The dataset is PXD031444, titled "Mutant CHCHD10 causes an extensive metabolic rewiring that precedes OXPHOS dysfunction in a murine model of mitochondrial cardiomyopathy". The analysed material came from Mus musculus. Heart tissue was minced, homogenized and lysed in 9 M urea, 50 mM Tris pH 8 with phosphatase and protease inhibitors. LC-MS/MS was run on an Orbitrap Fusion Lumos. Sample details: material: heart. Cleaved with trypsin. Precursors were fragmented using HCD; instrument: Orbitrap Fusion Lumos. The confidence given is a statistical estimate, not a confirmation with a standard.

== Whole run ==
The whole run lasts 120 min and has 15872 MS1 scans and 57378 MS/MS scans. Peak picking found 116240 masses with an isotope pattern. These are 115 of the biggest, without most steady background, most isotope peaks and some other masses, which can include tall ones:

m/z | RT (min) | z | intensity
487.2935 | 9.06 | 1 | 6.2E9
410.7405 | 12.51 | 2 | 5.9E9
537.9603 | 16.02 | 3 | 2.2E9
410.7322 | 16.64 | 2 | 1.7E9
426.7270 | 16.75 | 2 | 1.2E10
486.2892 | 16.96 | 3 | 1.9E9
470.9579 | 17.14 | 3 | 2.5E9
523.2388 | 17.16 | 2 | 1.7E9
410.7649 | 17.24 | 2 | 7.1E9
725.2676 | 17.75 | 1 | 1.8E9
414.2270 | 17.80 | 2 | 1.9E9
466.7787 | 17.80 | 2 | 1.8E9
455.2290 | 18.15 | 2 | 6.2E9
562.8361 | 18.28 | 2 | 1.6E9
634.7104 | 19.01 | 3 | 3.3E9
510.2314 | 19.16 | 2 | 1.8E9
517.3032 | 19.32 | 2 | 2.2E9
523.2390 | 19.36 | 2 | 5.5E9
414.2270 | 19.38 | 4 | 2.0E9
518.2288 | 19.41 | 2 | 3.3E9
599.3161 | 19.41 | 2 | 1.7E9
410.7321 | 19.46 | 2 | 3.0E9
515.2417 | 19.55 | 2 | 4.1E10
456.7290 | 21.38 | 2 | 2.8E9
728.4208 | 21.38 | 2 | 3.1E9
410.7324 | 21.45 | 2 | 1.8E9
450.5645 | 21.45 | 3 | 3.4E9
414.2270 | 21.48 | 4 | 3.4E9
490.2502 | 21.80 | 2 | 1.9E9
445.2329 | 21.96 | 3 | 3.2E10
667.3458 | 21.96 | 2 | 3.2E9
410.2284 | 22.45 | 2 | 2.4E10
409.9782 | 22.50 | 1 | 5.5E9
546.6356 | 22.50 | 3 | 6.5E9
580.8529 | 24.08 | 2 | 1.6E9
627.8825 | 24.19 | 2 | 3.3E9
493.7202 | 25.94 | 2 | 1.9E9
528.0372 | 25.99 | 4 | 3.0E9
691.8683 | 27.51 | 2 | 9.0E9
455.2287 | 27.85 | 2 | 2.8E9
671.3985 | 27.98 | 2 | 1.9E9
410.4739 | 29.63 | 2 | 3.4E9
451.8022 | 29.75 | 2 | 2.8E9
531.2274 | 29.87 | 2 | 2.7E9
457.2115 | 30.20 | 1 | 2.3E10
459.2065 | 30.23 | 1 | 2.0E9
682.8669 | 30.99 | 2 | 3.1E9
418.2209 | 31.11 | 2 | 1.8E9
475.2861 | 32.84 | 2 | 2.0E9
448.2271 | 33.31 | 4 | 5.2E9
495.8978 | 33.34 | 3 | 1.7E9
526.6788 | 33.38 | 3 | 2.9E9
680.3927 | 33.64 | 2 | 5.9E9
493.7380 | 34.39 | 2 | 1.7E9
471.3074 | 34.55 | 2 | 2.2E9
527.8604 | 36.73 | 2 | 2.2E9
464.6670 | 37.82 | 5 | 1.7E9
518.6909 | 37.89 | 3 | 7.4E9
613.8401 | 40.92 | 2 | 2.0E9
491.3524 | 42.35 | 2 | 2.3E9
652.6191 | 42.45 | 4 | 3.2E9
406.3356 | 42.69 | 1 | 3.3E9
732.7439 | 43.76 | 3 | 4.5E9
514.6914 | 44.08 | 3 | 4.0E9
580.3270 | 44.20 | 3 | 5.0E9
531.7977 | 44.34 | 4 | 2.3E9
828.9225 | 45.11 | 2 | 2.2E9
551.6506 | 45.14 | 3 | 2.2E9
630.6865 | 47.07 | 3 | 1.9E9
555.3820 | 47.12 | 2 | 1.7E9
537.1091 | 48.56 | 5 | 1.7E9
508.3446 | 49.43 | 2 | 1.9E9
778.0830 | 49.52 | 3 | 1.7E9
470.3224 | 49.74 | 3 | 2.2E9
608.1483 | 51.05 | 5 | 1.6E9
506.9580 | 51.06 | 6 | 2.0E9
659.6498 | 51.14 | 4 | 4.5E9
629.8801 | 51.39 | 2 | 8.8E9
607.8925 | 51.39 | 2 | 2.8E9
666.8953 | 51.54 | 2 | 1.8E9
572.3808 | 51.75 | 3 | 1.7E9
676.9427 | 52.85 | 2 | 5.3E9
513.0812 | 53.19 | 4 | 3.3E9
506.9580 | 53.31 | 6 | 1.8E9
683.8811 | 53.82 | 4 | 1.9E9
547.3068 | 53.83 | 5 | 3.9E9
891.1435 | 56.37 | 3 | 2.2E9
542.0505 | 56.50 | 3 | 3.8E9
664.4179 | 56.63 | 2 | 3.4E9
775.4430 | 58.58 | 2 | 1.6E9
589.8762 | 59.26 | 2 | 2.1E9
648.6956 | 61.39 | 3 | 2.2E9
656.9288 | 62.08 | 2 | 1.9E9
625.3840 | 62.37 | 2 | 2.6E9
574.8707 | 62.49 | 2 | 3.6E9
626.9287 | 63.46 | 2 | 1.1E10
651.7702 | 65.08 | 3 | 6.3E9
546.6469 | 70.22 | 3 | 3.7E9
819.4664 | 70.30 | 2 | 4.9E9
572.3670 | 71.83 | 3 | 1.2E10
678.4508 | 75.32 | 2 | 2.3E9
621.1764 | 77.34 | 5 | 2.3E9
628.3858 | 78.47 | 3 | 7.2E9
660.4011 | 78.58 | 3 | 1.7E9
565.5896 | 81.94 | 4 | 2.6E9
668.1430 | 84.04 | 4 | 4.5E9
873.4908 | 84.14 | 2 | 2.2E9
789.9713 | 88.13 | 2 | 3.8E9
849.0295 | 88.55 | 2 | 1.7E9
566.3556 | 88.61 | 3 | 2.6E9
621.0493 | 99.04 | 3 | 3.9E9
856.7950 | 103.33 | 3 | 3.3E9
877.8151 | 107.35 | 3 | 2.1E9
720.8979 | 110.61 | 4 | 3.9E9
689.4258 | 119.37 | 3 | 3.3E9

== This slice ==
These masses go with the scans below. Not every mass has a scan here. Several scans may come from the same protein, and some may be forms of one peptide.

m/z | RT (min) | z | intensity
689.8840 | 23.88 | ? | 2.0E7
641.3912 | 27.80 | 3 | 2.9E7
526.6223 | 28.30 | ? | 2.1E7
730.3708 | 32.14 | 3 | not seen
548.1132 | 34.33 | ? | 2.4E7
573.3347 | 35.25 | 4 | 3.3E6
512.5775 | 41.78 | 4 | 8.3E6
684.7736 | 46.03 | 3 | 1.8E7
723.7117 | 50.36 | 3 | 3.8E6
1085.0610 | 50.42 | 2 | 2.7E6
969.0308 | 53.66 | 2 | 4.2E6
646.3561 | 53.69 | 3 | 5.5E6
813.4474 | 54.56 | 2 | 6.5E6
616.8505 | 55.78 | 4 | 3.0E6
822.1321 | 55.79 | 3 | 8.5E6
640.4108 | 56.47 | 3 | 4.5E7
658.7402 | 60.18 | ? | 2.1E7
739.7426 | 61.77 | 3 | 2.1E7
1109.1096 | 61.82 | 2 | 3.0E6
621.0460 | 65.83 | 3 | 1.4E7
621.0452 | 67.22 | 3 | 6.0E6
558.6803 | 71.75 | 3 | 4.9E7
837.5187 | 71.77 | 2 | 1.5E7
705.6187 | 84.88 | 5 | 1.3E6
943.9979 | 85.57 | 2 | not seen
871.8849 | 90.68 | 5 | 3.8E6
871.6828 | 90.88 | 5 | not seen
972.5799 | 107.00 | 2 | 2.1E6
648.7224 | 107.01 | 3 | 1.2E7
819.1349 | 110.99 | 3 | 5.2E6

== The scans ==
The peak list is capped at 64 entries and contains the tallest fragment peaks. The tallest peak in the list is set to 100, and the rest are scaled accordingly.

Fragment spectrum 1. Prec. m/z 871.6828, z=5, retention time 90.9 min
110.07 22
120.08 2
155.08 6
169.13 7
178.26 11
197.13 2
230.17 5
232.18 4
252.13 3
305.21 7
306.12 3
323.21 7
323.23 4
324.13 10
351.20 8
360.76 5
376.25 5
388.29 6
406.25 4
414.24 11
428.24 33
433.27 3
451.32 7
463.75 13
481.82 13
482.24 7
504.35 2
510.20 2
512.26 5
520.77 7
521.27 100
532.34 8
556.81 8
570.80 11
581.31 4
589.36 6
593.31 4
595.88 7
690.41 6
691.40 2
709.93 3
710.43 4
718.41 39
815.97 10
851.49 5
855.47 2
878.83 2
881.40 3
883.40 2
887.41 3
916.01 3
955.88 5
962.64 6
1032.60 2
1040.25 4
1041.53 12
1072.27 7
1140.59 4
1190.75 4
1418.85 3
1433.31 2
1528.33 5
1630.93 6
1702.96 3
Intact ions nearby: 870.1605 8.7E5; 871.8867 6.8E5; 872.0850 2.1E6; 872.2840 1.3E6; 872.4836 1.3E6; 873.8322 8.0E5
Candidates, best first:
* (+304.21)-AGVGEHADVPGPVMVEEK(+304.21)LEAPDIDLDLELRK(+304.21), 0.99
Source protein: Titin (Ttn, A2ASS6)
Assigned peaks:
m/z 110.07: immonium H
m/z 155.08: internal-PG
m/z 169.13: internal-VP-CO
m/z 197.13: internal-VP
m/z 252.13: internal-PGP
m/z 305.21: whole tag
m/z 306.12: internal-GEH-H2O
m/z 324.13: internal-GEH
m/z 351.20: internal-VPGP
m/z 360.76: y3++
m/z 376.25: b1+
m/z 428.24: b6++
m/z 433.27: b2+
m/z 451.32: y1+
m/z 463.75: b7++
m/z 481.82: y5++
m/z 482.24: internal-PGPVM
m/z 504.35: a3+
m/z 512.26: b8-H2O++
m/z 521.27: b8++
m/z 532.34: b3+
m/z 570.80: b9++
m/z 581.31: internal-PGPVMV
m/z 589.36: b4+
m/z 595.88: y7++
m/z 690.41: a5+
m/z 691.40: internal-EEK(+304.21)
m/z 709.93: y9++
m/z 710.43: y9++ isotope
m/z 718.41: b5+
m/z 815.97: y11++
m/z 851.49: y12++
m/z 855.47: b6+
m/z 878.83: y17+++
m/z 916.01: y13++
m/z 962.64: y5+
m/z 1041.53: b8+
m/z 1072.27: y23+++
m/z 1140.59: b9+
m/z 1190.75: y7+
m/z 1418.85: y9+
m/z 1630.93: y11+

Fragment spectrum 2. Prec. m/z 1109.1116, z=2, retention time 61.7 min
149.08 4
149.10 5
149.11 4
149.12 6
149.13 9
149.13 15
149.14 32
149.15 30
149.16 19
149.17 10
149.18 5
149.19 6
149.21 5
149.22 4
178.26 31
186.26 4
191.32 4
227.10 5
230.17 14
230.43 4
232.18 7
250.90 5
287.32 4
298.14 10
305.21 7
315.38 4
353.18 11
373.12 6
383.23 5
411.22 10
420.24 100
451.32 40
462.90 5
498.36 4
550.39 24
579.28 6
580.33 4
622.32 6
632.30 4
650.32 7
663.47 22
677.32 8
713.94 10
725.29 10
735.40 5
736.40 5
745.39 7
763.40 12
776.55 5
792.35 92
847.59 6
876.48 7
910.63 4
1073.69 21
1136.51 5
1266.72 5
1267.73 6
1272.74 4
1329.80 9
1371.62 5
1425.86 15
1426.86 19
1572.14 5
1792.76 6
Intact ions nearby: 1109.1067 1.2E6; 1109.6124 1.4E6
Candidates, best first:
* (+304.21)-DPC(+57.02)DPPGTPEAIIVK(+304.21), 0.99
Source protein: Titin (Ttn, A2ASS6)
Assigned peaks:
m/z 227.10: internal-PE
m/z 298.14: internal-PEA
m/z 305.21: whole tag
m/z 353.18: internal-PPGT
m/z 373.12: internal-PC(+57.02)D
m/z 411.22: internal-PEAI
m/z 420.24: b1+
m/z 451.32: y1+
m/z 550.39: y2+
m/z 579.28: internal-PPGTPE
m/z 663.47: y3+
m/z 677.32: b3+
m/z 776.55: y4+
m/z 792.35: b4+
m/z 847.59: y5+
m/z 1073.69: y7+
m/z 1425.86: y11+
m/z 1426.86: y11+ isotope

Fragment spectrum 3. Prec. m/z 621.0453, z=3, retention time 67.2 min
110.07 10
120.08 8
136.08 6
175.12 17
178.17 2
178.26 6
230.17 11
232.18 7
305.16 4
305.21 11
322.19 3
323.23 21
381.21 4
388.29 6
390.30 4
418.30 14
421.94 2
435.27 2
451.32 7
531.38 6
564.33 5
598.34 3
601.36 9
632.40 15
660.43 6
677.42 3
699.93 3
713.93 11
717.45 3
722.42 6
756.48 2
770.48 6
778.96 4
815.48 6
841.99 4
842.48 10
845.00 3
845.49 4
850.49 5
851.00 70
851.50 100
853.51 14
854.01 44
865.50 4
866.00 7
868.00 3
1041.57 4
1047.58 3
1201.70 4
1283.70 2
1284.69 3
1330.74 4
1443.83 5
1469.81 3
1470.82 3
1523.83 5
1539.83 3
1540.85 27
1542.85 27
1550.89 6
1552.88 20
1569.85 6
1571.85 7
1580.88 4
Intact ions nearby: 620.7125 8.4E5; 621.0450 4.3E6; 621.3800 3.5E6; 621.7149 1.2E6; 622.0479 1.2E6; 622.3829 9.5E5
Candidates, best first:
* (+304.21)-LLEGNK(+304.21)YIFR, 0.99
Source protein: Titin (Ttn, A2ASS6)
Assigned peaks:
m/z 120.08: immonium F
m/z 136.08: immonium Y
m/z 175.12: y1+
m/z 305.16: y2-NH3+
m/z 305.21: whole tag
m/z 322.19: y2+
m/z 390.30: a1+
m/z 418.30: b1+
m/z 435.27: y3+
m/z 531.38: b2+
m/z 564.33: y6-NH3++
m/z 598.34: y4+
m/z 601.36: y7++
m/z 632.40: b6++
m/z 660.43: b3+
m/z 713.93: b7++
m/z 717.45: b4+
m/z 722.42: y9++
m/z 770.48: b8++
m/z 1201.70: y7+
m/z 1330.74: y8+
m/z 1443.83: y9+

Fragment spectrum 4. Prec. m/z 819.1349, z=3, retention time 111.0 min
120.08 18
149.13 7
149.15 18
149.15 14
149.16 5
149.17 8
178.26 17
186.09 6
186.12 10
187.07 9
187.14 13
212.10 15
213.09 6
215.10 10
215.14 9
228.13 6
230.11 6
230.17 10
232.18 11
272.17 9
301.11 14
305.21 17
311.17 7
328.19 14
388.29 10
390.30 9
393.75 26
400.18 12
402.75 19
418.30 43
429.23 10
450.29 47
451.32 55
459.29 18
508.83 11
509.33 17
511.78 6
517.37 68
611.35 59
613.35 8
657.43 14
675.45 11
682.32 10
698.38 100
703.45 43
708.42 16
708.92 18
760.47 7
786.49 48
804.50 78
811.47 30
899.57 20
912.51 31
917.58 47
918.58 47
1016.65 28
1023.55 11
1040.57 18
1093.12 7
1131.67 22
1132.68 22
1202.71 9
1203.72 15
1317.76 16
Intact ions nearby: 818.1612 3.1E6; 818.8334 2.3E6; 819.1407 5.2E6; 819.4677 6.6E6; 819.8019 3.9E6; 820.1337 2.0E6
Candidates, best first:
* (+304.21)-LVWTLVDANVQTLSC(+57.02)K(+304.21), 0.99
Source protein: Titin (Ttn, A2ASS6)
Assigned peaks:
m/z 186.09: internal-AN
m/z 187.07: internal-DA
m/z 187.14: internal-TL-CO
m/z 212.10: internal-QT-H2O
m/z 215.10: internal-VD
m/z 215.14: internal-TL
m/z 228.13: internal-VQ
m/z 230.11: internal-QT
m/z 301.11: internal-DAN
m/z 305.21: whole tag
m/z 328.19: internal-LVD
m/z 390.30: a1+
m/z 400.18: internal-VDAN
m/z 418.30: b1+
m/z 429.23: internal-TLVD
m/z 451.32: y1+
m/z 511.78: y6-H2O++
m/z 517.37: b2+
m/z 611.35: y2+
m/z 698.38: y3+
m/z 703.45: b3+
m/z 786.49: b4-H2O+
m/z 804.50: b4+
m/z 811.47: y4+
m/z 899.57: b5-H2O+
m/z 912.51: y5+
m/z 917.58: b5+
m/z 918.58: b5+ isotope
m/z 1016.65: b6+
m/z 1023.55: y6-NH3+
m/z 1040.57: y6+
m/z 1131.67: b7+
m/z 1132.68: b7+ isotope
m/z 1202.71: b8+

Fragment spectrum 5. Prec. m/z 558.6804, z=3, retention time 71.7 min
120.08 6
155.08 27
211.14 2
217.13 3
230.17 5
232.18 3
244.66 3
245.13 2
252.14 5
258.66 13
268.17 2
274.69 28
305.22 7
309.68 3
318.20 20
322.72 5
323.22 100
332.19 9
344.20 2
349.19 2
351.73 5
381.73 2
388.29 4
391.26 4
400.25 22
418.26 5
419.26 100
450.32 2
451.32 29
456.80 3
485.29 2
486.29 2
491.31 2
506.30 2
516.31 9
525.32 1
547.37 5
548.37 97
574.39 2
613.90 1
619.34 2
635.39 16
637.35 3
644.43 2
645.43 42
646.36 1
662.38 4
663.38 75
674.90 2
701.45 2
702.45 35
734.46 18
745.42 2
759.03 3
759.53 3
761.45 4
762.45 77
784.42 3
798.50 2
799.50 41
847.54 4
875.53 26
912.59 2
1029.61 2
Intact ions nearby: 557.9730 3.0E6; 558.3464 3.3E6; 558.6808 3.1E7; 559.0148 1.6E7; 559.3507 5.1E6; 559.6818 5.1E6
Candidates, best first:
* (+304.21)-NPFVLPGPPK(+304.21), 0.99
Source protein: Titin (Ttn, A2ASS6)
Assigned peaks:
m/z 120.08: immonium F
m/z 155.08: internal-PG
m/z 211.14: internal-LP
m/z 217.13: internal-PF-CO
m/z 245.13: internal-PF
m/z 252.14: internal-PGP
m/z 268.17: internal-LPG
m/z 274.69: y2++
m/z 305.22: whole tag
m/z 323.22: y3++
m/z 344.20: internal-PFV
m/z 349.19: internal-PGPP
m/z 351.73: y4++
m/z 391.26: a1+
m/z 400.25: y5++
m/z 419.26: b1+
m/z 451.32: y1+
m/z 456.80: y6++
m/z 516.31: b2+
m/z 548.37: y2+
m/z 635.39: a3+
m/z 645.43: y3+
m/z 646.36: b3-NH3+
m/z 663.38: b3+
m/z 702.45: y4+
m/z 734.46: a4+
m/z 745.42: b4-NH3+
m/z 762.45: b4+
m/z 799.50: y5+
m/z 847.54: a5+
m/z 875.53: b5+
m/z 912.59: y6+
m/z 1029.61: b7+

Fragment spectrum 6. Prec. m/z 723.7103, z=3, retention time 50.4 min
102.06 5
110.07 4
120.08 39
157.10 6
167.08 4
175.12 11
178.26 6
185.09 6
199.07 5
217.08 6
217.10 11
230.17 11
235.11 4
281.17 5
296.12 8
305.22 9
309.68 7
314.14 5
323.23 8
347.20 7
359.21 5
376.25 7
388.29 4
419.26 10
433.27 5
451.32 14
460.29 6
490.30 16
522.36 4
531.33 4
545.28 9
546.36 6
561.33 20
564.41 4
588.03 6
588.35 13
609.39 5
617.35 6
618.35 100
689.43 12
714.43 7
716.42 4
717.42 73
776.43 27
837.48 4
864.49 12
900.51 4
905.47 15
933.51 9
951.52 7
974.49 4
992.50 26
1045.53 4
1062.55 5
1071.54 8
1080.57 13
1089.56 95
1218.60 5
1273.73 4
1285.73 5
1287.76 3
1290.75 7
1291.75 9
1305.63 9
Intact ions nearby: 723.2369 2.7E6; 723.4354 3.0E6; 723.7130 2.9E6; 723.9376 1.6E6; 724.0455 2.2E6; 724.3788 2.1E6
Candidates, best first:
* (+304.21)-NAAGVFSEPSESTGAITAR, 0.99
Source protein: Titin (Ttn, A2ASS6)
Assigned peaks:
m/z 102.06: immonium E
m/z 120.08: immonium F
m/z 157.10: internal-GV
m/z 167.08: internal-PS-H2O
m/z 175.12: y1+
m/z 185.09: internal-PS
m/z 199.07: internal-SE-H2O
m/z 217.08: internal-SE
m/z 217.10: internal-FS-H2O
m/z 235.11: internal-FS
m/z 296.12: internal-SEP-H2O
m/z 305.22: whole tag
m/z 314.14: internal-SEP
m/z 347.20: y3+
m/z 419.26: b1+
m/z 460.29: y4+
m/z 490.30: b2+
m/z 531.33: y5+
m/z 545.28: y11++
m/z 561.33: b3+
m/z 588.35: y6+
m/z 618.35: b4+
m/z 689.43: a5+
m/z 717.42: b5+
m/z 776.43: y8+
m/z 864.49: b6+
m/z 905.47: y9+
m/z 933.51: b7-H2O+
m/z 951.52: b7+
m/z 974.49: y10-H2O+
m/z 992.50: y10+
m/z 1062.55: b8-H2O+
m/z 1071.54: y11-H2O+
m/z 1080.57: b8+
m/z 1089.56: y11+
m/z 1218.60: y12+
m/z 1305.63: y13+

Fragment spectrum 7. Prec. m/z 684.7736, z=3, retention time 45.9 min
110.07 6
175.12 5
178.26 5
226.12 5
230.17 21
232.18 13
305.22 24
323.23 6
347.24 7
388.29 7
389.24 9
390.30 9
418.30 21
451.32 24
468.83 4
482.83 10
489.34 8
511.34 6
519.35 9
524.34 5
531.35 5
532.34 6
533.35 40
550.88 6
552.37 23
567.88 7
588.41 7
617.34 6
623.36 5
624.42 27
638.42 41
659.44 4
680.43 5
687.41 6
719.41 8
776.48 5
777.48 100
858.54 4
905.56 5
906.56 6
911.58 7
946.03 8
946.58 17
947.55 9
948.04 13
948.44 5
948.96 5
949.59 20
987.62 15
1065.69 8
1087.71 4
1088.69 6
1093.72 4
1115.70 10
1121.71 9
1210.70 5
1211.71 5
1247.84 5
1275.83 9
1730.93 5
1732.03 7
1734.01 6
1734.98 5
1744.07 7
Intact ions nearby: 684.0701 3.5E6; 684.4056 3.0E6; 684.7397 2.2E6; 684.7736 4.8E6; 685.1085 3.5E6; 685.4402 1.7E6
Candidates, best first:
* (+304.21)-LNK(+304.21)TPIPQTK(+304.21), 0.99
Source protein: Titin (Ttn, A2ASS6)
Assigned peaks:
m/z 226.12: internal-PQ
m/z 305.22: whole tag
m/z 389.24: y4++
m/z 390.30: a1+
m/z 418.30: b1+
m/z 451.32: y1+
m/z 482.83: b3++
m/z 524.34: b4-H2O++
m/z 532.34: b2+
m/z 533.35: b4++
m/z 552.37: y2+
m/z 638.42: b6++
m/z 680.43: y3+
m/z 777.48: y4+
m/z 987.62: y6+
m/z 1065.69: b4+
m/z 1247.84: a6+
m/z 1275.83: b6+

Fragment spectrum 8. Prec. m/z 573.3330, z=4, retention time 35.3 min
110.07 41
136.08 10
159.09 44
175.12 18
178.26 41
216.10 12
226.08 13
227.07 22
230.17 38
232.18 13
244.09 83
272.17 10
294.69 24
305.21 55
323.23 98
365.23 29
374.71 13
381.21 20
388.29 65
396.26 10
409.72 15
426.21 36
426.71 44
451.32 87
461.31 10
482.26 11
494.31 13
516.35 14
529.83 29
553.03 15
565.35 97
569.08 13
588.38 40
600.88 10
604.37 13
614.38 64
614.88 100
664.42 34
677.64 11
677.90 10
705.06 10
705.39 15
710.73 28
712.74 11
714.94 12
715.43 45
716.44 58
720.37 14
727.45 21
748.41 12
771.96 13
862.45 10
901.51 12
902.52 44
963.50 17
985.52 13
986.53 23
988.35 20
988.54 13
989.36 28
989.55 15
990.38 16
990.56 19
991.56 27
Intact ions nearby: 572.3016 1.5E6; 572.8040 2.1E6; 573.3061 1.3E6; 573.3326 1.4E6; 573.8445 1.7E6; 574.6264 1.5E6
Candidates, best first:
* (+304.21)-K(+304.21)SYAAVVTNC(+57.02)HK(+304.21), 0.99
Source protein: Titin (Ttn, A2ASS6)
Assigned peaks:
m/z 110.07: immonium H
m/z 136.08: immonium Y
m/z 294.69: y2++
m/z 305.21: whole tag
m/z 374.71: y3++
m/z 451.32: y1+
m/z 482.26: y5++
m/z 494.31: b3++
m/z 529.83: b4++
m/z 565.35: b5++
m/z 569.08: precursor-NH3++++
m/z 588.38: y2+
m/z 614.88: b6++
m/z 664.42: b7++
m/z 714.94: b8++
m/z 748.41: y3+
m/z 771.96: b9++
m/z 862.45: y4+
m/z 963.50: y5+

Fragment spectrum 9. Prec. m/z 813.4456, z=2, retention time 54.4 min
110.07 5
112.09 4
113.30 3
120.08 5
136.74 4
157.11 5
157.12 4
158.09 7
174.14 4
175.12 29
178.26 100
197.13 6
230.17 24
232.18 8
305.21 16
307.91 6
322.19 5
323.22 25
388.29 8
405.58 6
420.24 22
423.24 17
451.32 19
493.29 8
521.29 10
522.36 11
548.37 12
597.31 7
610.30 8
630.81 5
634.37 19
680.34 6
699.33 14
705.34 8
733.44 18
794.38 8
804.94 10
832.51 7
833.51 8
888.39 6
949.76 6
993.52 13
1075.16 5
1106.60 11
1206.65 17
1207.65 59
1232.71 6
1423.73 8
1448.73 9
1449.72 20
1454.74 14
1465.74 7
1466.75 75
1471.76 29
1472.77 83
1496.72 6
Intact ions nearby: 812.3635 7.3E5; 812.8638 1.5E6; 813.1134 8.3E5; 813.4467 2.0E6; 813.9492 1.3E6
Candidates, best first:
* (+304.21)-DTIVVNAGETFR, 0.99
Source protein: Titin (Ttn, A2ASS6)
Assigned peaks:
m/z 112.09: immonium R-NH3
m/z 120.08: immonium F
m/z 157.11: y1-H2O+
m/z 158.09: y1-NH3+
m/z 175.12: y1+
m/z 305.21: whole tag
m/z 322.19: y2+
m/z 420.24: b1+
m/z 423.24: y3+
m/z 493.29: a2+
m/z 521.29: b2+
m/z 634.37: b3+
m/z 680.34: y6+
m/z 733.44: b4+
m/z 794.38: y7+
m/z 804.94: precursor-NH3++
m/z 832.51: b5+
m/z 1206.65: y11+

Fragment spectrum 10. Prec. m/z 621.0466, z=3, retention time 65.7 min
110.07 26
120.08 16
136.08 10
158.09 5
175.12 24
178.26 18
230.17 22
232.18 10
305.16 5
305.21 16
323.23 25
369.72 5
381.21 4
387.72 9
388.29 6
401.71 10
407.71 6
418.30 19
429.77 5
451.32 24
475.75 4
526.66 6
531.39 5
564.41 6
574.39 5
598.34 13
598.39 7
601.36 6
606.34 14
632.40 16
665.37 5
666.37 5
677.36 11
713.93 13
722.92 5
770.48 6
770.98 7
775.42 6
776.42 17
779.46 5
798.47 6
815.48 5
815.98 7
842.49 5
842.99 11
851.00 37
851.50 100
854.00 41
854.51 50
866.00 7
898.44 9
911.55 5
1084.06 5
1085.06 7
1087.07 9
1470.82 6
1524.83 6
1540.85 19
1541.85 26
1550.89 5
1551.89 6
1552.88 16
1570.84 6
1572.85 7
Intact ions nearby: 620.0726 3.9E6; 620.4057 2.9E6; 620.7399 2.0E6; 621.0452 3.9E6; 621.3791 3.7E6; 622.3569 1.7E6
Candidates, best first:
* (+304.21)-LLK(+304.21)GNEYIFR, 0.85
* (+304.21)-LLEGNK(+304.21)YIFR, 0.10
The fragments do not clearly separate these candidates.
Source protein: Titin (Ttn, A2ASS6)
Assigned peaks (top candidate):
m/z 120.08: immonium F
m/z 136.08: immonium Y
m/z 158.09: y1-NH3+
m/z 175.12: y1+
m/z 305.16: y2-NH3+
m/z 305.21: whole tag
m/z 418.30: b1+
m/z 531.39: b2+
m/z 598.34: y4+
m/z 632.40: b6++
m/z 713.93: b7++
m/z 770.48: b8++
m/z 770.98: b8++ isotope
m/z 898.44: y7+

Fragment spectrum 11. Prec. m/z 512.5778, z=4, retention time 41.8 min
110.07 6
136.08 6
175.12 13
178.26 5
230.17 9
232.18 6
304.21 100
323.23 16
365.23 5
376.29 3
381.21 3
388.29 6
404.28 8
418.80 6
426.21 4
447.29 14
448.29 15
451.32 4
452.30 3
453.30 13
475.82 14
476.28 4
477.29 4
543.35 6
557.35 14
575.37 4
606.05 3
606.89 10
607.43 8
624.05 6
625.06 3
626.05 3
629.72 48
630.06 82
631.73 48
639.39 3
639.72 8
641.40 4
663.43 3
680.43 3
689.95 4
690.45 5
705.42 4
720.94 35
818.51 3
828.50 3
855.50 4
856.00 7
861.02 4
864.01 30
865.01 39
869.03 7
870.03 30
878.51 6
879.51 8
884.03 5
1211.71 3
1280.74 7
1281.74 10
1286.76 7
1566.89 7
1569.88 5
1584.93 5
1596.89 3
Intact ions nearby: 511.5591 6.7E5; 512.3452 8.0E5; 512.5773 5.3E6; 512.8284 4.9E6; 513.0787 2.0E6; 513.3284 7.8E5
Candidates, best first:
* (+304.21)-VK(+304.21)NYVIDK(+304.21)R, 0.99
Source protein: Titin (Ttn, A2ASS6)
Assigned peaks:
m/z 136.08: immonium Y
m/z 175.12: y1+
m/z 304.21: y2++
m/z 376.29: a1+
m/z 404.28: b1+
m/z 418.80: b2++
m/z 475.82: b3++
m/z 557.35: b4++
m/z 606.89: b5++
m/z 625.06: b8+++
m/z 663.43: b6++
m/z 705.42: y3-NH3+
m/z 720.94: b7++
m/z 818.51: y4-NH3+
m/z 1211.71: y7+

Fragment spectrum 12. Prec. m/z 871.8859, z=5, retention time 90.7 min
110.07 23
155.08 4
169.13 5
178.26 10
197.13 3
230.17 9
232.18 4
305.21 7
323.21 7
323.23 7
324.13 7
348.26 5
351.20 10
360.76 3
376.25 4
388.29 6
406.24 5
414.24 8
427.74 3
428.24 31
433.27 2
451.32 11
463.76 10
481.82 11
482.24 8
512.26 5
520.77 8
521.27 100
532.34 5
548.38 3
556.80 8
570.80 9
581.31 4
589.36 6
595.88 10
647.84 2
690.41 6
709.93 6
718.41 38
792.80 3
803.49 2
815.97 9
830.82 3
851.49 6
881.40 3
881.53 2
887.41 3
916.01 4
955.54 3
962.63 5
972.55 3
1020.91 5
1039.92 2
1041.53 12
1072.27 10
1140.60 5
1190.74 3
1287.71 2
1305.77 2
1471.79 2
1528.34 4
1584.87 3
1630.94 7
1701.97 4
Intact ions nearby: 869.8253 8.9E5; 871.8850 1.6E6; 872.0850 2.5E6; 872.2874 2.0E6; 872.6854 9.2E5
Candidates, best first:
* (+304.21)-AGVGEHADVPGPVMVEEK(+304.21)LEAPDIDLDLELRK(+304.21) with an M+1 precursor, 0.99
Source protein: Titin (Ttn, A2ASS6)
Assigned peaks:
m/z 110.07: immonium H
m/z 155.08: internal-PG
m/z 169.13: internal-VP-CO
m/z 197.13: internal-VP
m/z 305.21: whole tag
m/z 324.13: internal-GEH
m/z 348.26: a1+
m/z 351.20: internal-VPGP
m/z 360.76: y3++
m/z 376.25: b1+
m/z 428.24: b6++
m/z 433.27: b2+
m/z 451.32: y1+
m/z 463.76: b7++
m/z 481.82: y5++
m/z 482.24: internal-PGPVM
m/z 512.26: b8-H2O++
m/z 521.27: b8++
m/z 532.34: b3+
m/z 570.80: b9++
m/z 581.31: internal-PGPVMV
m/z 589.36: b4+
m/z 595.88: y7++
m/z 647.84: b11++
m/z 690.41: a5+
m/z 709.93: y9++
m/z 718.41: b5+
m/z 792.80: y15+++
m/z 815.97: y11++
m/z 851.49: y12++
m/z 916.01: y13++
m/z 955.54: y19+++
m/z 962.63: y5+
m/z 972.55: y14++
m/z 1020.91: y21+++
m/z 1039.92: y22+++
m/z 1041.53: b8+
m/z 1072.27: y23+++
m/z 1140.60: b9+
m/z 1190.74: y7+
m/z 1305.77: y8+
m/z 1630.94: y11+
m/z 1701.97: y12+

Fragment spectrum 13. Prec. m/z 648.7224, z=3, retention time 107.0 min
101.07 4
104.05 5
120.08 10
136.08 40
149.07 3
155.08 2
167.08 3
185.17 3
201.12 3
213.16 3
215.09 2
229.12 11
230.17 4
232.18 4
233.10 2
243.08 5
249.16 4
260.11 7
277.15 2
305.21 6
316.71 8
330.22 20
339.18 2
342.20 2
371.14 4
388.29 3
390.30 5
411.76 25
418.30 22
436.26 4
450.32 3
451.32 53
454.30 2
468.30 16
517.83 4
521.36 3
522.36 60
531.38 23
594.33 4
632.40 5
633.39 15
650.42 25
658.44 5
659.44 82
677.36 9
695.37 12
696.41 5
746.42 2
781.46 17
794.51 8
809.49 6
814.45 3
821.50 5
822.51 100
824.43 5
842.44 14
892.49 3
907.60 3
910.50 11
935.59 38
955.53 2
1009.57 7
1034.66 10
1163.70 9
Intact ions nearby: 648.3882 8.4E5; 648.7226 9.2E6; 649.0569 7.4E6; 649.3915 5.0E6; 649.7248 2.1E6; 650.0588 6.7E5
Candidates, best first:
* (+304.21)-IIQYIVEMQAK(+304.21), 0.99
Source protein: Titin (Ttn, A2ASS6)
Assigned peaks:
m/z 101.07: immonium Q
m/z 104.05: immonium M
m/z 136.08: immonium Y
m/z 185.17: internal-IV-CO
m/z 201.12: internal-VE-CO
m/z 213.16: internal-IV
m/z 229.12: internal-VE
m/z 249.16: internal-YI-CO
m/z 260.11: internal-MQ
m/z 277.15: internal-YI
m/z 305.21: whole tag
m/z 342.20: internal-IVE
m/z 390.30: a1+
m/z 418.30: b1+
m/z 451.32: y1+
m/z 522.36: y2+
m/z 531.38: b2+
m/z 632.40: y3-H2O+
m/z 633.39: y3-NH3+
m/z 650.42: y3+
m/z 659.44: b3+
m/z 781.46: y4+
m/z 794.51: a4+
m/z 822.51: b4+
m/z 892.49: y5-H2O+
m/z 907.60: a5+
m/z 910.50: y5+
m/z 935.59: b5+
m/z 1009.57: y6+
m/z 1034.66: b6+
m/z 1163.70: b7+

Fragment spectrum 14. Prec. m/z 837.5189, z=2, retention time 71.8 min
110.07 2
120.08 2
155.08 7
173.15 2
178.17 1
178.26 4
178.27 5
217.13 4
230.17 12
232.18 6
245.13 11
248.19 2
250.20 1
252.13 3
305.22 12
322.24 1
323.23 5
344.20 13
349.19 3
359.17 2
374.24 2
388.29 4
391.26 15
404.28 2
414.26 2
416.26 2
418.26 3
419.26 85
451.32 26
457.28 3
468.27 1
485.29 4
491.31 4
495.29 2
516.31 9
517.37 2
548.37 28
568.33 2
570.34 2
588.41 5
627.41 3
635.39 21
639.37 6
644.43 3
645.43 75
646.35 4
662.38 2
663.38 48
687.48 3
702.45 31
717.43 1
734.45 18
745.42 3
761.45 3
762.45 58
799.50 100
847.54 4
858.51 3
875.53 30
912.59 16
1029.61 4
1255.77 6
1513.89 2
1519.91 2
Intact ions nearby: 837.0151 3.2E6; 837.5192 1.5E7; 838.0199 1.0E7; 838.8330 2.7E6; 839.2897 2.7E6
The same neutral mass as scan 5, in a different charge state and at about the same time. Recurring here: scan 5's b5+, b7+, y1+, y2+, y3+, y4+, y5+ and y6+.
Candidates, best first:
* (+304.21)-NPFVLPGPPK(+304.21), 0.99
Source protein: Titin (Ttn, A2ASS6)
Assigned peaks:
m/z 120.08: immonium F
m/z 155.08: internal-PG
m/z 217.13: internal-PF-CO
m/z 245.13: internal-PF
m/z 252.13: internal-PGP
m/z 305.22: whole tag
m/z 344.20: internal-PFV
m/z 349.19: internal-PGPP
m/z 391.26: a1+
m/z 419.26: b1+
m/z 451.32: y1+
m/z 457.28: internal-PFVL
m/z 516.31: b2+
m/z 548.37: y2+
m/z 627.41: y3-H2O+
m/z 635.39: a3+
m/z 645.43: y3+
m/z 646.35: b3-NH3+
m/z 663.38: b3+
m/z 702.45: y4+
m/z 734.45: a4+
m/z 745.42: b4-NH3+
m/z 762.45: b4+
m/z 799.50: y5+
m/z 847.54: a5+
m/z 858.51: b5-NH3+
m/z 875.53: b5+
m/z 912.59: y6+
m/z 1029.61: b7+
m/z 1255.77: y9+

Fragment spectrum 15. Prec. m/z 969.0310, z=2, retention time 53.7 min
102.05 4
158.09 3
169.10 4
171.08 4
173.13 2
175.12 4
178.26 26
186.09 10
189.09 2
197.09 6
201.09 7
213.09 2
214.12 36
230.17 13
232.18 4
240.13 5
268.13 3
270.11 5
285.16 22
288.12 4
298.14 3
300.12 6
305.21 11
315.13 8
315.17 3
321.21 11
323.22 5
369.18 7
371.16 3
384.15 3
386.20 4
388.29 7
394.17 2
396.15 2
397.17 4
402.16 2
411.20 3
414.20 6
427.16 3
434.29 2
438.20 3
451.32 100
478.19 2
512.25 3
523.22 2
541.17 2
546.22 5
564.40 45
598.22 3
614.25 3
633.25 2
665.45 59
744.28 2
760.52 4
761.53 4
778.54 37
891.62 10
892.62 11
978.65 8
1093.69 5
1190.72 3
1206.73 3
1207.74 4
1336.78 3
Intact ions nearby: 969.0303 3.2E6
Candidates, best first:
* VNAESTENNSLLTIK(+304.21), 0.99
Source protein: Titin (Ttn, A2ASS6)
Assigned peaks:
m/z 102.05: immonium E
m/z 158.09: internal-NA-CO
m/z 171.08: internal-ST-H2O
m/z 186.09: internal-NA
m/z 189.09: internal-ST
m/z 197.09: b2-NH3+
m/z 201.09: internal-AE
m/z 214.12: b2+
m/z 268.13: b3-NH3+
m/z 270.11: internal-AES-H2O
m/z 285.16: b3+
m/z 288.12: internal-AES
m/z 305.21: whole tag
m/z 315.13: internal-NAE
m/z 315.17: internal-NSL
m/z 386.20: a4+
m/z 397.17: b4-NH3+
m/z 402.16: internal-NAES
m/z 414.20: b4+
m/z 434.29: y1-NH3+
m/z 451.32: y1+
m/z 564.40: y2+
m/z 665.45: y3+
m/z 760.52: y4-H2O+
m/z 778.54: y4+
m/z 891.62: y5+
m/z 892.62: y5+ isotope
m/z 978.65: y6+
m/z 1206.73: y8+

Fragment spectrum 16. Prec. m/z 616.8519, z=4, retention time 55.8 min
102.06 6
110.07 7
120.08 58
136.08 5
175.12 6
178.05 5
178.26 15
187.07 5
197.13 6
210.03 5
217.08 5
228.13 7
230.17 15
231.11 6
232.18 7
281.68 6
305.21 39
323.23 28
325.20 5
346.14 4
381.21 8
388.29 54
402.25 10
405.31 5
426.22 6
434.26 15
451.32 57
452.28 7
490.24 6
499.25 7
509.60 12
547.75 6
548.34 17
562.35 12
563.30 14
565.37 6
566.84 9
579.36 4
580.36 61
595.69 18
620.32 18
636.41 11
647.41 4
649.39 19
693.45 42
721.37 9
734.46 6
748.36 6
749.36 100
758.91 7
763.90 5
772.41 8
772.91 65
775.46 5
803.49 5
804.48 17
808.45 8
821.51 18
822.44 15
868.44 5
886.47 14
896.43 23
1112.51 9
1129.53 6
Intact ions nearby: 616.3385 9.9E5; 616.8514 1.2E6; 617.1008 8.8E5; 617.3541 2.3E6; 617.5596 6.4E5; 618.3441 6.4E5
Candidates, best first:
* (+304.21)-EEGEFTDK(+304.21)VQIEK(+304.21), 0.99
Source protein: Titin (Ttn, A2ASS6)
Assigned peaks:
m/z 102.06: immonium E
m/z 120.08: immonium F
m/z 187.07: internal-EG
m/z 217.08: internal-TD
m/z 228.13: internal-VQ
m/z 281.68: y2-H2O++
m/z 305.21: whole tag
m/z 402.25: y4-H2O++
m/z 434.26: b1+
m/z 451.32: y1+
m/z 548.34: internal-DK(+304.21)
m/z 562.35: y2-H2O+
m/z 563.30: b2+
m/z 580.36: y2+
m/z 620.32: b3+
m/z 647.41: internal-DK(+304.21)V
m/z 649.39: internal-TDK(+304.21)
m/z 693.45: y3+
m/z 721.37: a4+
m/z 734.46: y7++
m/z 749.36: b4+
m/z 763.90: b8-H2O++
m/z 772.91: b8++
m/z 775.46: internal-DK(+304.21)VQ
m/z 803.49: y4-H2O+
m/z 804.48: y4-NH3+
m/z 821.51: y4+
m/z 822.44: b9++
m/z 868.44: a5+
m/z 886.47: b10++
m/z 896.43: b5+
m/z 1112.51: b7+

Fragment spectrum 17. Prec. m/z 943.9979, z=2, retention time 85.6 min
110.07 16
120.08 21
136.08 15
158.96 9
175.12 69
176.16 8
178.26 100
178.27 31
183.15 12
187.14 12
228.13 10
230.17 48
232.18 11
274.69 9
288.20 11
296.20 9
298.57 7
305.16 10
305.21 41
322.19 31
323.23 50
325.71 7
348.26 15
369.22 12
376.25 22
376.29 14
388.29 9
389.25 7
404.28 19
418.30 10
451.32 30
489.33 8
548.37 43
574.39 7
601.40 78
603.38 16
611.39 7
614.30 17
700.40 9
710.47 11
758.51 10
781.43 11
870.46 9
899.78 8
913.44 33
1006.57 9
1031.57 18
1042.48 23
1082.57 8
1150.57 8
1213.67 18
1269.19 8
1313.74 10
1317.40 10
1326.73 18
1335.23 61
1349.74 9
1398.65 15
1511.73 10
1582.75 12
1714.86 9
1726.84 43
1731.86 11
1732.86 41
Candidates, best first:
* (+304.21)-ALNLEEGIEYEFR, 0.99
Source protein: Titin (Ttn, A2ASS6)
Assigned peaks:
m/z 120.08: immonium F
m/z 136.08: immonium Y
m/z 175.12: y1+
m/z 305.16: y2-NH3+
m/z 305.21: whole tag
m/z 322.19: y2+
m/z 348.26: a1+
m/z 376.25: b1+
m/z 489.33: b2+
m/z 603.38: b3+
m/z 614.30: y4+
m/z 913.44: y7+
m/z 1031.57: b7+
m/z 1042.48: y8+
m/z 1398.65: y11+
m/z 1511.73: y12+

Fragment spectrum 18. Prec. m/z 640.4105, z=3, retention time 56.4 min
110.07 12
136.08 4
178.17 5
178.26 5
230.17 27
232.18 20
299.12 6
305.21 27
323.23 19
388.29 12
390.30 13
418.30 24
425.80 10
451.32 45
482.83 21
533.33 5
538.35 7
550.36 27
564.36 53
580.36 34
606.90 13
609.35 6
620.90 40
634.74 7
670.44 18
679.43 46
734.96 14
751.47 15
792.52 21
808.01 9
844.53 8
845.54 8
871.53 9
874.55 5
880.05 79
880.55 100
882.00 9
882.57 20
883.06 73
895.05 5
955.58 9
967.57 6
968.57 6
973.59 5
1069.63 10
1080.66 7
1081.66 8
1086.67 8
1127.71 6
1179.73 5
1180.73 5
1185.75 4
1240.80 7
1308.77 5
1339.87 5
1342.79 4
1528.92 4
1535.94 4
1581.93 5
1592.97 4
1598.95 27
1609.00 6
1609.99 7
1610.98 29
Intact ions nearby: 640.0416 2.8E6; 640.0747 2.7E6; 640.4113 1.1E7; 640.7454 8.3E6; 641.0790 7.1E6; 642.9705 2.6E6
Candidates, best first:
* (+304.21)-IK(+304.21)NYIVEK(+304.21), 0.99
Source protein: Titin (Ttn, A2ASS6)
Assigned peaks:
m/z 136.08: immonium Y
m/z 305.21: whole tag
m/z 390.30: a1+
m/z 418.30: b1+
m/z 425.80: b2++
m/z 451.32: y1+
m/z 482.83: b3++
m/z 564.36: b4++
m/z 580.36: y2+
m/z 620.90: b5++
m/z 634.74: precursor-NH3+++
m/z 670.44: b6++
m/z 679.43: y3+
m/z 734.96: b7++
m/z 751.47: y7++
m/z 792.52: y4+
m/z 955.58: y5+
m/z 1069.63: y6+
m/z 1127.71: b4+
m/z 1240.80: b5+
m/z 1339.87: b6+

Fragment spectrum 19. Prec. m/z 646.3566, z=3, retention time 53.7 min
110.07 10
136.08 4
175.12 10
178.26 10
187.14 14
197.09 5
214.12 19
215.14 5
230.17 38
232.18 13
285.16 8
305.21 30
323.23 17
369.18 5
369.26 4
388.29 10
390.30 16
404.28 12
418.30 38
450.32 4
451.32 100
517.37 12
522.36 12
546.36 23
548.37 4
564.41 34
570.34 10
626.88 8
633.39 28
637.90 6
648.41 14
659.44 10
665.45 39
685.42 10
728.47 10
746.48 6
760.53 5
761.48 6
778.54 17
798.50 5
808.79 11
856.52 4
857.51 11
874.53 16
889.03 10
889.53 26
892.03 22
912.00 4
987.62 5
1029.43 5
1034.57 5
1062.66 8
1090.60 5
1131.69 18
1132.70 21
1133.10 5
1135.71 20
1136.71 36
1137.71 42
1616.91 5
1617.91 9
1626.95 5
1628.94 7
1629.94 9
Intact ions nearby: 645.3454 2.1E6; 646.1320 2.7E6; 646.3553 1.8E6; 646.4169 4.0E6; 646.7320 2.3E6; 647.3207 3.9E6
Same neutral mass as scan 15, at another charge and at about the same time. The peaks in common include that scan's b2+, b3+, y1+, y2+, y3+ and y4+.
Candidates, best first:
* VNAESTENNSLLTIK(+304.21), 0.90
Source protein: Titin (Ttn, A2ASS6)
Assigned peaks:
m/z 197.09: b2-NH3+
m/z 214.12: b2+
m/z 285.16: b3+
m/z 305.21: whole tag
m/z 451.32: y1+
m/z 564.41: y2+
m/z 665.45: y3+
m/z 760.53: y4-H2O+
m/z 778.54: y4+

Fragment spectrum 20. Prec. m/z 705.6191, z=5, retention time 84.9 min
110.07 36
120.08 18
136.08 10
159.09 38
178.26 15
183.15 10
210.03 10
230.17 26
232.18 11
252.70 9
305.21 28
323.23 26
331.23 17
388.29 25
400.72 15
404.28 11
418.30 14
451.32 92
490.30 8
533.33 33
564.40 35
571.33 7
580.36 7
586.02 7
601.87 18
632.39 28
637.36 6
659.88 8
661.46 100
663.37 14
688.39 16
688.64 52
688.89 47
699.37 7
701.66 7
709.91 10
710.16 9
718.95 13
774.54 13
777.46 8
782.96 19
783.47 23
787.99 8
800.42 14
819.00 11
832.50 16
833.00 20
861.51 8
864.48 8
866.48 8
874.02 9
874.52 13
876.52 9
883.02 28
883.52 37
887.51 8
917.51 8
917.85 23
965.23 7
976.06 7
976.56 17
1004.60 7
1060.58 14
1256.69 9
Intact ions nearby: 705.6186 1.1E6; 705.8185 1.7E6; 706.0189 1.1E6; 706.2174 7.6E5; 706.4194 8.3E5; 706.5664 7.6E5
Candidates, best first:
* (+304.21)-IDVPFIGRPPPAVTWHK(+304.21)DDIPLK(+304.21), 0.99
Source protein: Titin (Ttn, A2ASS6)
Assigned peaks:
m/z 110.07: immonium H
m/z 120.08: immonium F
m/z 159.09: immonium W
m/z 305.21: whole tag
m/z 331.23: y3++
m/z 418.30: b1+
m/z 451.32: y1+
m/z 533.33: b2+
m/z 564.40: y2+
m/z 571.33: internal-PFIGR
m/z 601.87: b8++
m/z 632.39: b3+
m/z 661.46: y3+
m/z 663.37: internal-K(+304.21)DD
m/z 718.95: y7++
m/z 774.54: y4+
m/z 782.96: b12++
m/z 783.47: b12++ isotope
m/z 800.42: internal-HK(+304.21)DD
m/z 832.50: b13++
m/z 833.00: b13++ isotope
m/z 874.02: b14-H2O++
m/z 874.52: b14-H2O++ isotope
m/z 876.52: b5+
m/z 883.02: b14++
m/z 883.52: y18+++
m/z 917.51: b19+++
m/z 917.85: b19+++ isotope
m/z 976.06: b15++
m/z 1004.60: y6+

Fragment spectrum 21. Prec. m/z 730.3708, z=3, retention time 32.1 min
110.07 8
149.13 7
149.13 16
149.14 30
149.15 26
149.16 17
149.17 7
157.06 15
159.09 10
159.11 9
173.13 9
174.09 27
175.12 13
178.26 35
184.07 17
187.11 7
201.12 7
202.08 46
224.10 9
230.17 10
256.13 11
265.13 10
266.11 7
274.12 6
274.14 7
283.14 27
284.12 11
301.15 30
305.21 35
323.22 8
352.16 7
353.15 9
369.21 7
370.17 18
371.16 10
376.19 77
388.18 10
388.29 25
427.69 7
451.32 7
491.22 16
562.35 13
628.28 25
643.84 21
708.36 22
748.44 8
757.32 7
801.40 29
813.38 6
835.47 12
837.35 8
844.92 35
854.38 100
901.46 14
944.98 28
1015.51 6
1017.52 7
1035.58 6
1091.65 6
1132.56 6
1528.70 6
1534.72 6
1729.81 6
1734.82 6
Candidates, best first:
* NSVSLSWEK(+304.21)PEHDGGSR, 0.99
Source protein: Titin (Ttn, A2ASS6)
Assigned peaks:
m/z 110.07: immonium H
m/z 159.09: immonium W
m/z 159.11: internal-SV-CO
m/z 173.13: internal-SL-CO
m/z 174.09: a2+
m/z 175.12: y1+
m/z 184.07: b2-H2O+
m/z 187.11: internal-SV
m/z 201.12: internal-SL
m/z 202.08: b2+
m/z 256.13: internal-SVS-H2O
m/z 274.12: internal-SW
m/z 274.14: internal-SVS
m/z 283.14: b3-H2O+
m/z 284.12: b3-NH3+
m/z 301.15: b3+
m/z 305.21: whole tag
m/z 370.17: b4-H2O+
m/z 371.16: b4-NH3+
m/z 376.19: y4+
m/z 388.18: b4+
m/z 427.69: y8++
m/z 491.22: y5+
m/z 562.35: internal-EK(+304.21)
m/z 628.28: y6+
m/z 643.84: y9++
m/z 708.36: y10++
m/z 748.44: internal-WEK(+304.21)
m/z 757.32: y7+
m/z 801.40: y11++
m/z 835.47: internal-SWEK(+304.21)
m/z 837.35: y8-NH3+
m/z 844.92: y12++
m/z 854.38: y8+
m/z 901.46: y13++
m/z 944.98: y14++

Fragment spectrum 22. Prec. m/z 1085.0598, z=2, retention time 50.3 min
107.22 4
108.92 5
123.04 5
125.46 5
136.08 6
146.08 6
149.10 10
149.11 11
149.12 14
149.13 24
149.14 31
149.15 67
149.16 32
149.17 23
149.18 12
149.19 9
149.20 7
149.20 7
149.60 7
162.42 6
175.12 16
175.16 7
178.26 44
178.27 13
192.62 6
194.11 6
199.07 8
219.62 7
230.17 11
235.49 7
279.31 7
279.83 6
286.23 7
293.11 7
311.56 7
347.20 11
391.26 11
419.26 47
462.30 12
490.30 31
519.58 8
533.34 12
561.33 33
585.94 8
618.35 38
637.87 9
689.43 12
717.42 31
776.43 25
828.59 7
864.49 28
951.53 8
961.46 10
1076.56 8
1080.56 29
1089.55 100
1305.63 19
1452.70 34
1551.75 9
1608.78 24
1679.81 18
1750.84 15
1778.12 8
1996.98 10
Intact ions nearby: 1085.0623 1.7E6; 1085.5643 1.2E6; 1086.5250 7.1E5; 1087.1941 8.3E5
The same neutral mass as scan 6, at another charge and at about the same time. Shared peaks include scan 6's b6+, b7+, b8+, y1+, y3+, y8+, y11+ and y13+.
Candidates, best first:
* (+304.21)-NAAGVFSEPSESTGAITAR, 0.99
Source protein: Titin (Ttn, A2ASS6)
Assigned peaks:
m/z 175.12: y1+
m/z 347.20: y3+
m/z 391.26: a1+
m/z 419.26: b1+
m/z 462.30: a2+
m/z 490.30: b2+
m/z 533.34: a3+
m/z 561.33: b3+
m/z 618.35: b4+
m/z 689.43: a5+
m/z 717.42: b5+
m/z 776.43: y8+
m/z 864.49: b6+
m/z 951.53: b7+
m/z 1076.56: precursor-NH3++
m/z 1080.56: b8+
m/z 1089.55: y11+
m/z 1305.63: y13+
m/z 1452.70: y14+
m/z 1551.75: y15+
m/z 1608.78: y16+
m/z 1679.81: y17+

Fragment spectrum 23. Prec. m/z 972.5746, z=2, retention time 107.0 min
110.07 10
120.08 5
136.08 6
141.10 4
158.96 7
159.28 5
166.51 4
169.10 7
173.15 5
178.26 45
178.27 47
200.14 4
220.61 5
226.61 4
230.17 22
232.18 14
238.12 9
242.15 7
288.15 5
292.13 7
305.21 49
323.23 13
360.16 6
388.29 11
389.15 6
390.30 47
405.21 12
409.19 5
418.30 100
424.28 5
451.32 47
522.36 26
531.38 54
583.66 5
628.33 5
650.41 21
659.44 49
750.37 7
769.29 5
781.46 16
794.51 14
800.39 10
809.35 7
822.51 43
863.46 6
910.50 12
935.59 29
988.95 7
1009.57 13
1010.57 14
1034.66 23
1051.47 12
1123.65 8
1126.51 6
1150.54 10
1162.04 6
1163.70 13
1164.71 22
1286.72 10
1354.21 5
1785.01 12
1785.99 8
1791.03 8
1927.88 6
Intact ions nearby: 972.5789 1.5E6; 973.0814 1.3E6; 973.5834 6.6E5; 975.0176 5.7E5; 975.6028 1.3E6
Same neutral mass as scan 13, at another charge and at about the same time. Recurring here: scan 13's b6+, b7+, y1+, y2+, y3+, y4+, y5+ and y6+.
Candidates, best first:
* (+304.21)-IIQYIVEMQAK(+304.21), 0.90
Source protein: Titin (Ttn, A2ASS6)
Assigned peaks:
m/z 136.08: immonium Y
m/z 242.15: internal-IQ
m/z 292.13: internal-QY
m/z 305.21: whole tag
m/z 389.15: internal-EMQ
m/z 390.30: a1+
m/z 405.21: internal-IQY
m/z 418.30: b1+
m/z 451.32: y1+
m/z 522.36: y2+
m/z 531.38: b2+
m/z 650.41: y3+
m/z 659.44: b3+
m/z 781.46: y4+
m/z 794.51: a4+
m/z 822.51: b4+
m/z 910.50: y5+
m/z 935.59: b5+
m/z 1009.57: y6+
m/z 1010.57: y6+ isotope
m/z 1034.66: b6+
m/z 1163.70: b7+

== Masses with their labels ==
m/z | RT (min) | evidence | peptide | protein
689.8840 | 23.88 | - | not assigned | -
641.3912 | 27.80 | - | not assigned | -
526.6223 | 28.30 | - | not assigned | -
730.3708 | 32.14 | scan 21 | NSVSLSWEK(+304.21)PEHDGGSR | Ttn
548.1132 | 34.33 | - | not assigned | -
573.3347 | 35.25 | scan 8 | (+304.21)-K(+304.21)SYAAVVTNC(+57.02)HK(+304.21) | Ttn
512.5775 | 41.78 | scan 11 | (+304.21)-VK(+304.21)NYVIDK(+304.21)R | Ttn
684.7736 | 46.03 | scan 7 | (+304.21)-LNK(+304.21)TPIPQTK(+304.21) | Ttn
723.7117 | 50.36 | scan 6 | (+304.21)-NAAGVFSEPSESTGAITAR | Ttn
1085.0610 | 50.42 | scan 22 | (+304.21)-NAAGVFSEPSESTGAITAR | Ttn
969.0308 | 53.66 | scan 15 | VNAESTENNSLLTIK(+304.21) | Ttn
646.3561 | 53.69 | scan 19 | VNAESTENNSLLTIK(+304.21) | Ttn
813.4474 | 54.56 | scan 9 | (+304.21)-DTIVVNAGETFR | Ttn
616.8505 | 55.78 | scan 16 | (+304.21)-EEGEFTDK(+304.21)VQIEK(+304.21) | Ttn
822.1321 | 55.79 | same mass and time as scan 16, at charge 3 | (+304.21)-EEGEFTDK(+304.21)VQIEK(+304.21) | Ttn
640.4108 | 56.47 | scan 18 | (+304.21)-IK(+304.21)NYIVEK(+304.21) | Ttn
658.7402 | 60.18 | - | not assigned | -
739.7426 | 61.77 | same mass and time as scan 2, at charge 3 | (+304.21)-DPC(+57.02)DPPGTPEAIIVK(+304.21) | Ttn
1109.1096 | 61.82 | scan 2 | (+304.21)-DPC(+57.02)DPPGTPEAIIVK(+304.21) | Ttn
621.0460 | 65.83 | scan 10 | (+304.21)-LLK(+304.21)GNEYIFR | Ttn
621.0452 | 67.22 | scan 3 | (+304.21)-LLEGNK(+304.21)YIFR | Ttn
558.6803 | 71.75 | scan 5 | (+304.21)-NPFVLPGPPK(+304.21) | Ttn
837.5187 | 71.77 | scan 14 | (+304.21)-NPFVLPGPPK(+304.21) | Ttn
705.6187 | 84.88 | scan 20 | (+304.21)-IDVPFIGRPPPAVTWHK(+304.21)DDIPLK(+304.21) | Ttn
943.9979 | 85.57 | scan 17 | (+304.21)-ALNLEEGIEYEFR | Ttn
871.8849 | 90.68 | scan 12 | (+304.21)-AGVGEHADVPGPVMVEEK(+304.21)LEAPDIDLDLELRK(+304.21) with an M+1 precursor | Ttn
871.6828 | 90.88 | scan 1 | (+304.21)-AGVGEHADVPGPVMVEEK(+304.21)LEAPDIDLDLELRK(+304.21) | Ttn
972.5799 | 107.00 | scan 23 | (+304.21)-IIQYIVEMQAK(+304.21) | Ttn
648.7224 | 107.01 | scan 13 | (+304.21)-IIQYIVEMQAK(+304.21) | Ttn
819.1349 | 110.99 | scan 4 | (+304.21)-LVWTLVDANVQTLSC(+57.02)K(+304.21) | Ttn

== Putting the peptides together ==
- Scans 1, 2, 3, 4, 5, 6, 7, 8, 9, 10, 11, 12, 13, 14, 15, 16, 17, 18, 19, 20, 21, 22 and 23: 18 peptides of Titin (Ttn, A2ASS6). These scans cover residues 23408-23417, 23772-23779, 23852-23868, 23956-23978, 23983-23997, 24179-24188, 24306-24324, 24471-24486, 24708-24739, 24867-24878, 24951-24961, 25273-25285, 25308-25322, 25422-25433, 25572-25581, 25603-25612, 25850-25862 and 25936-25944 of its 35213 residues.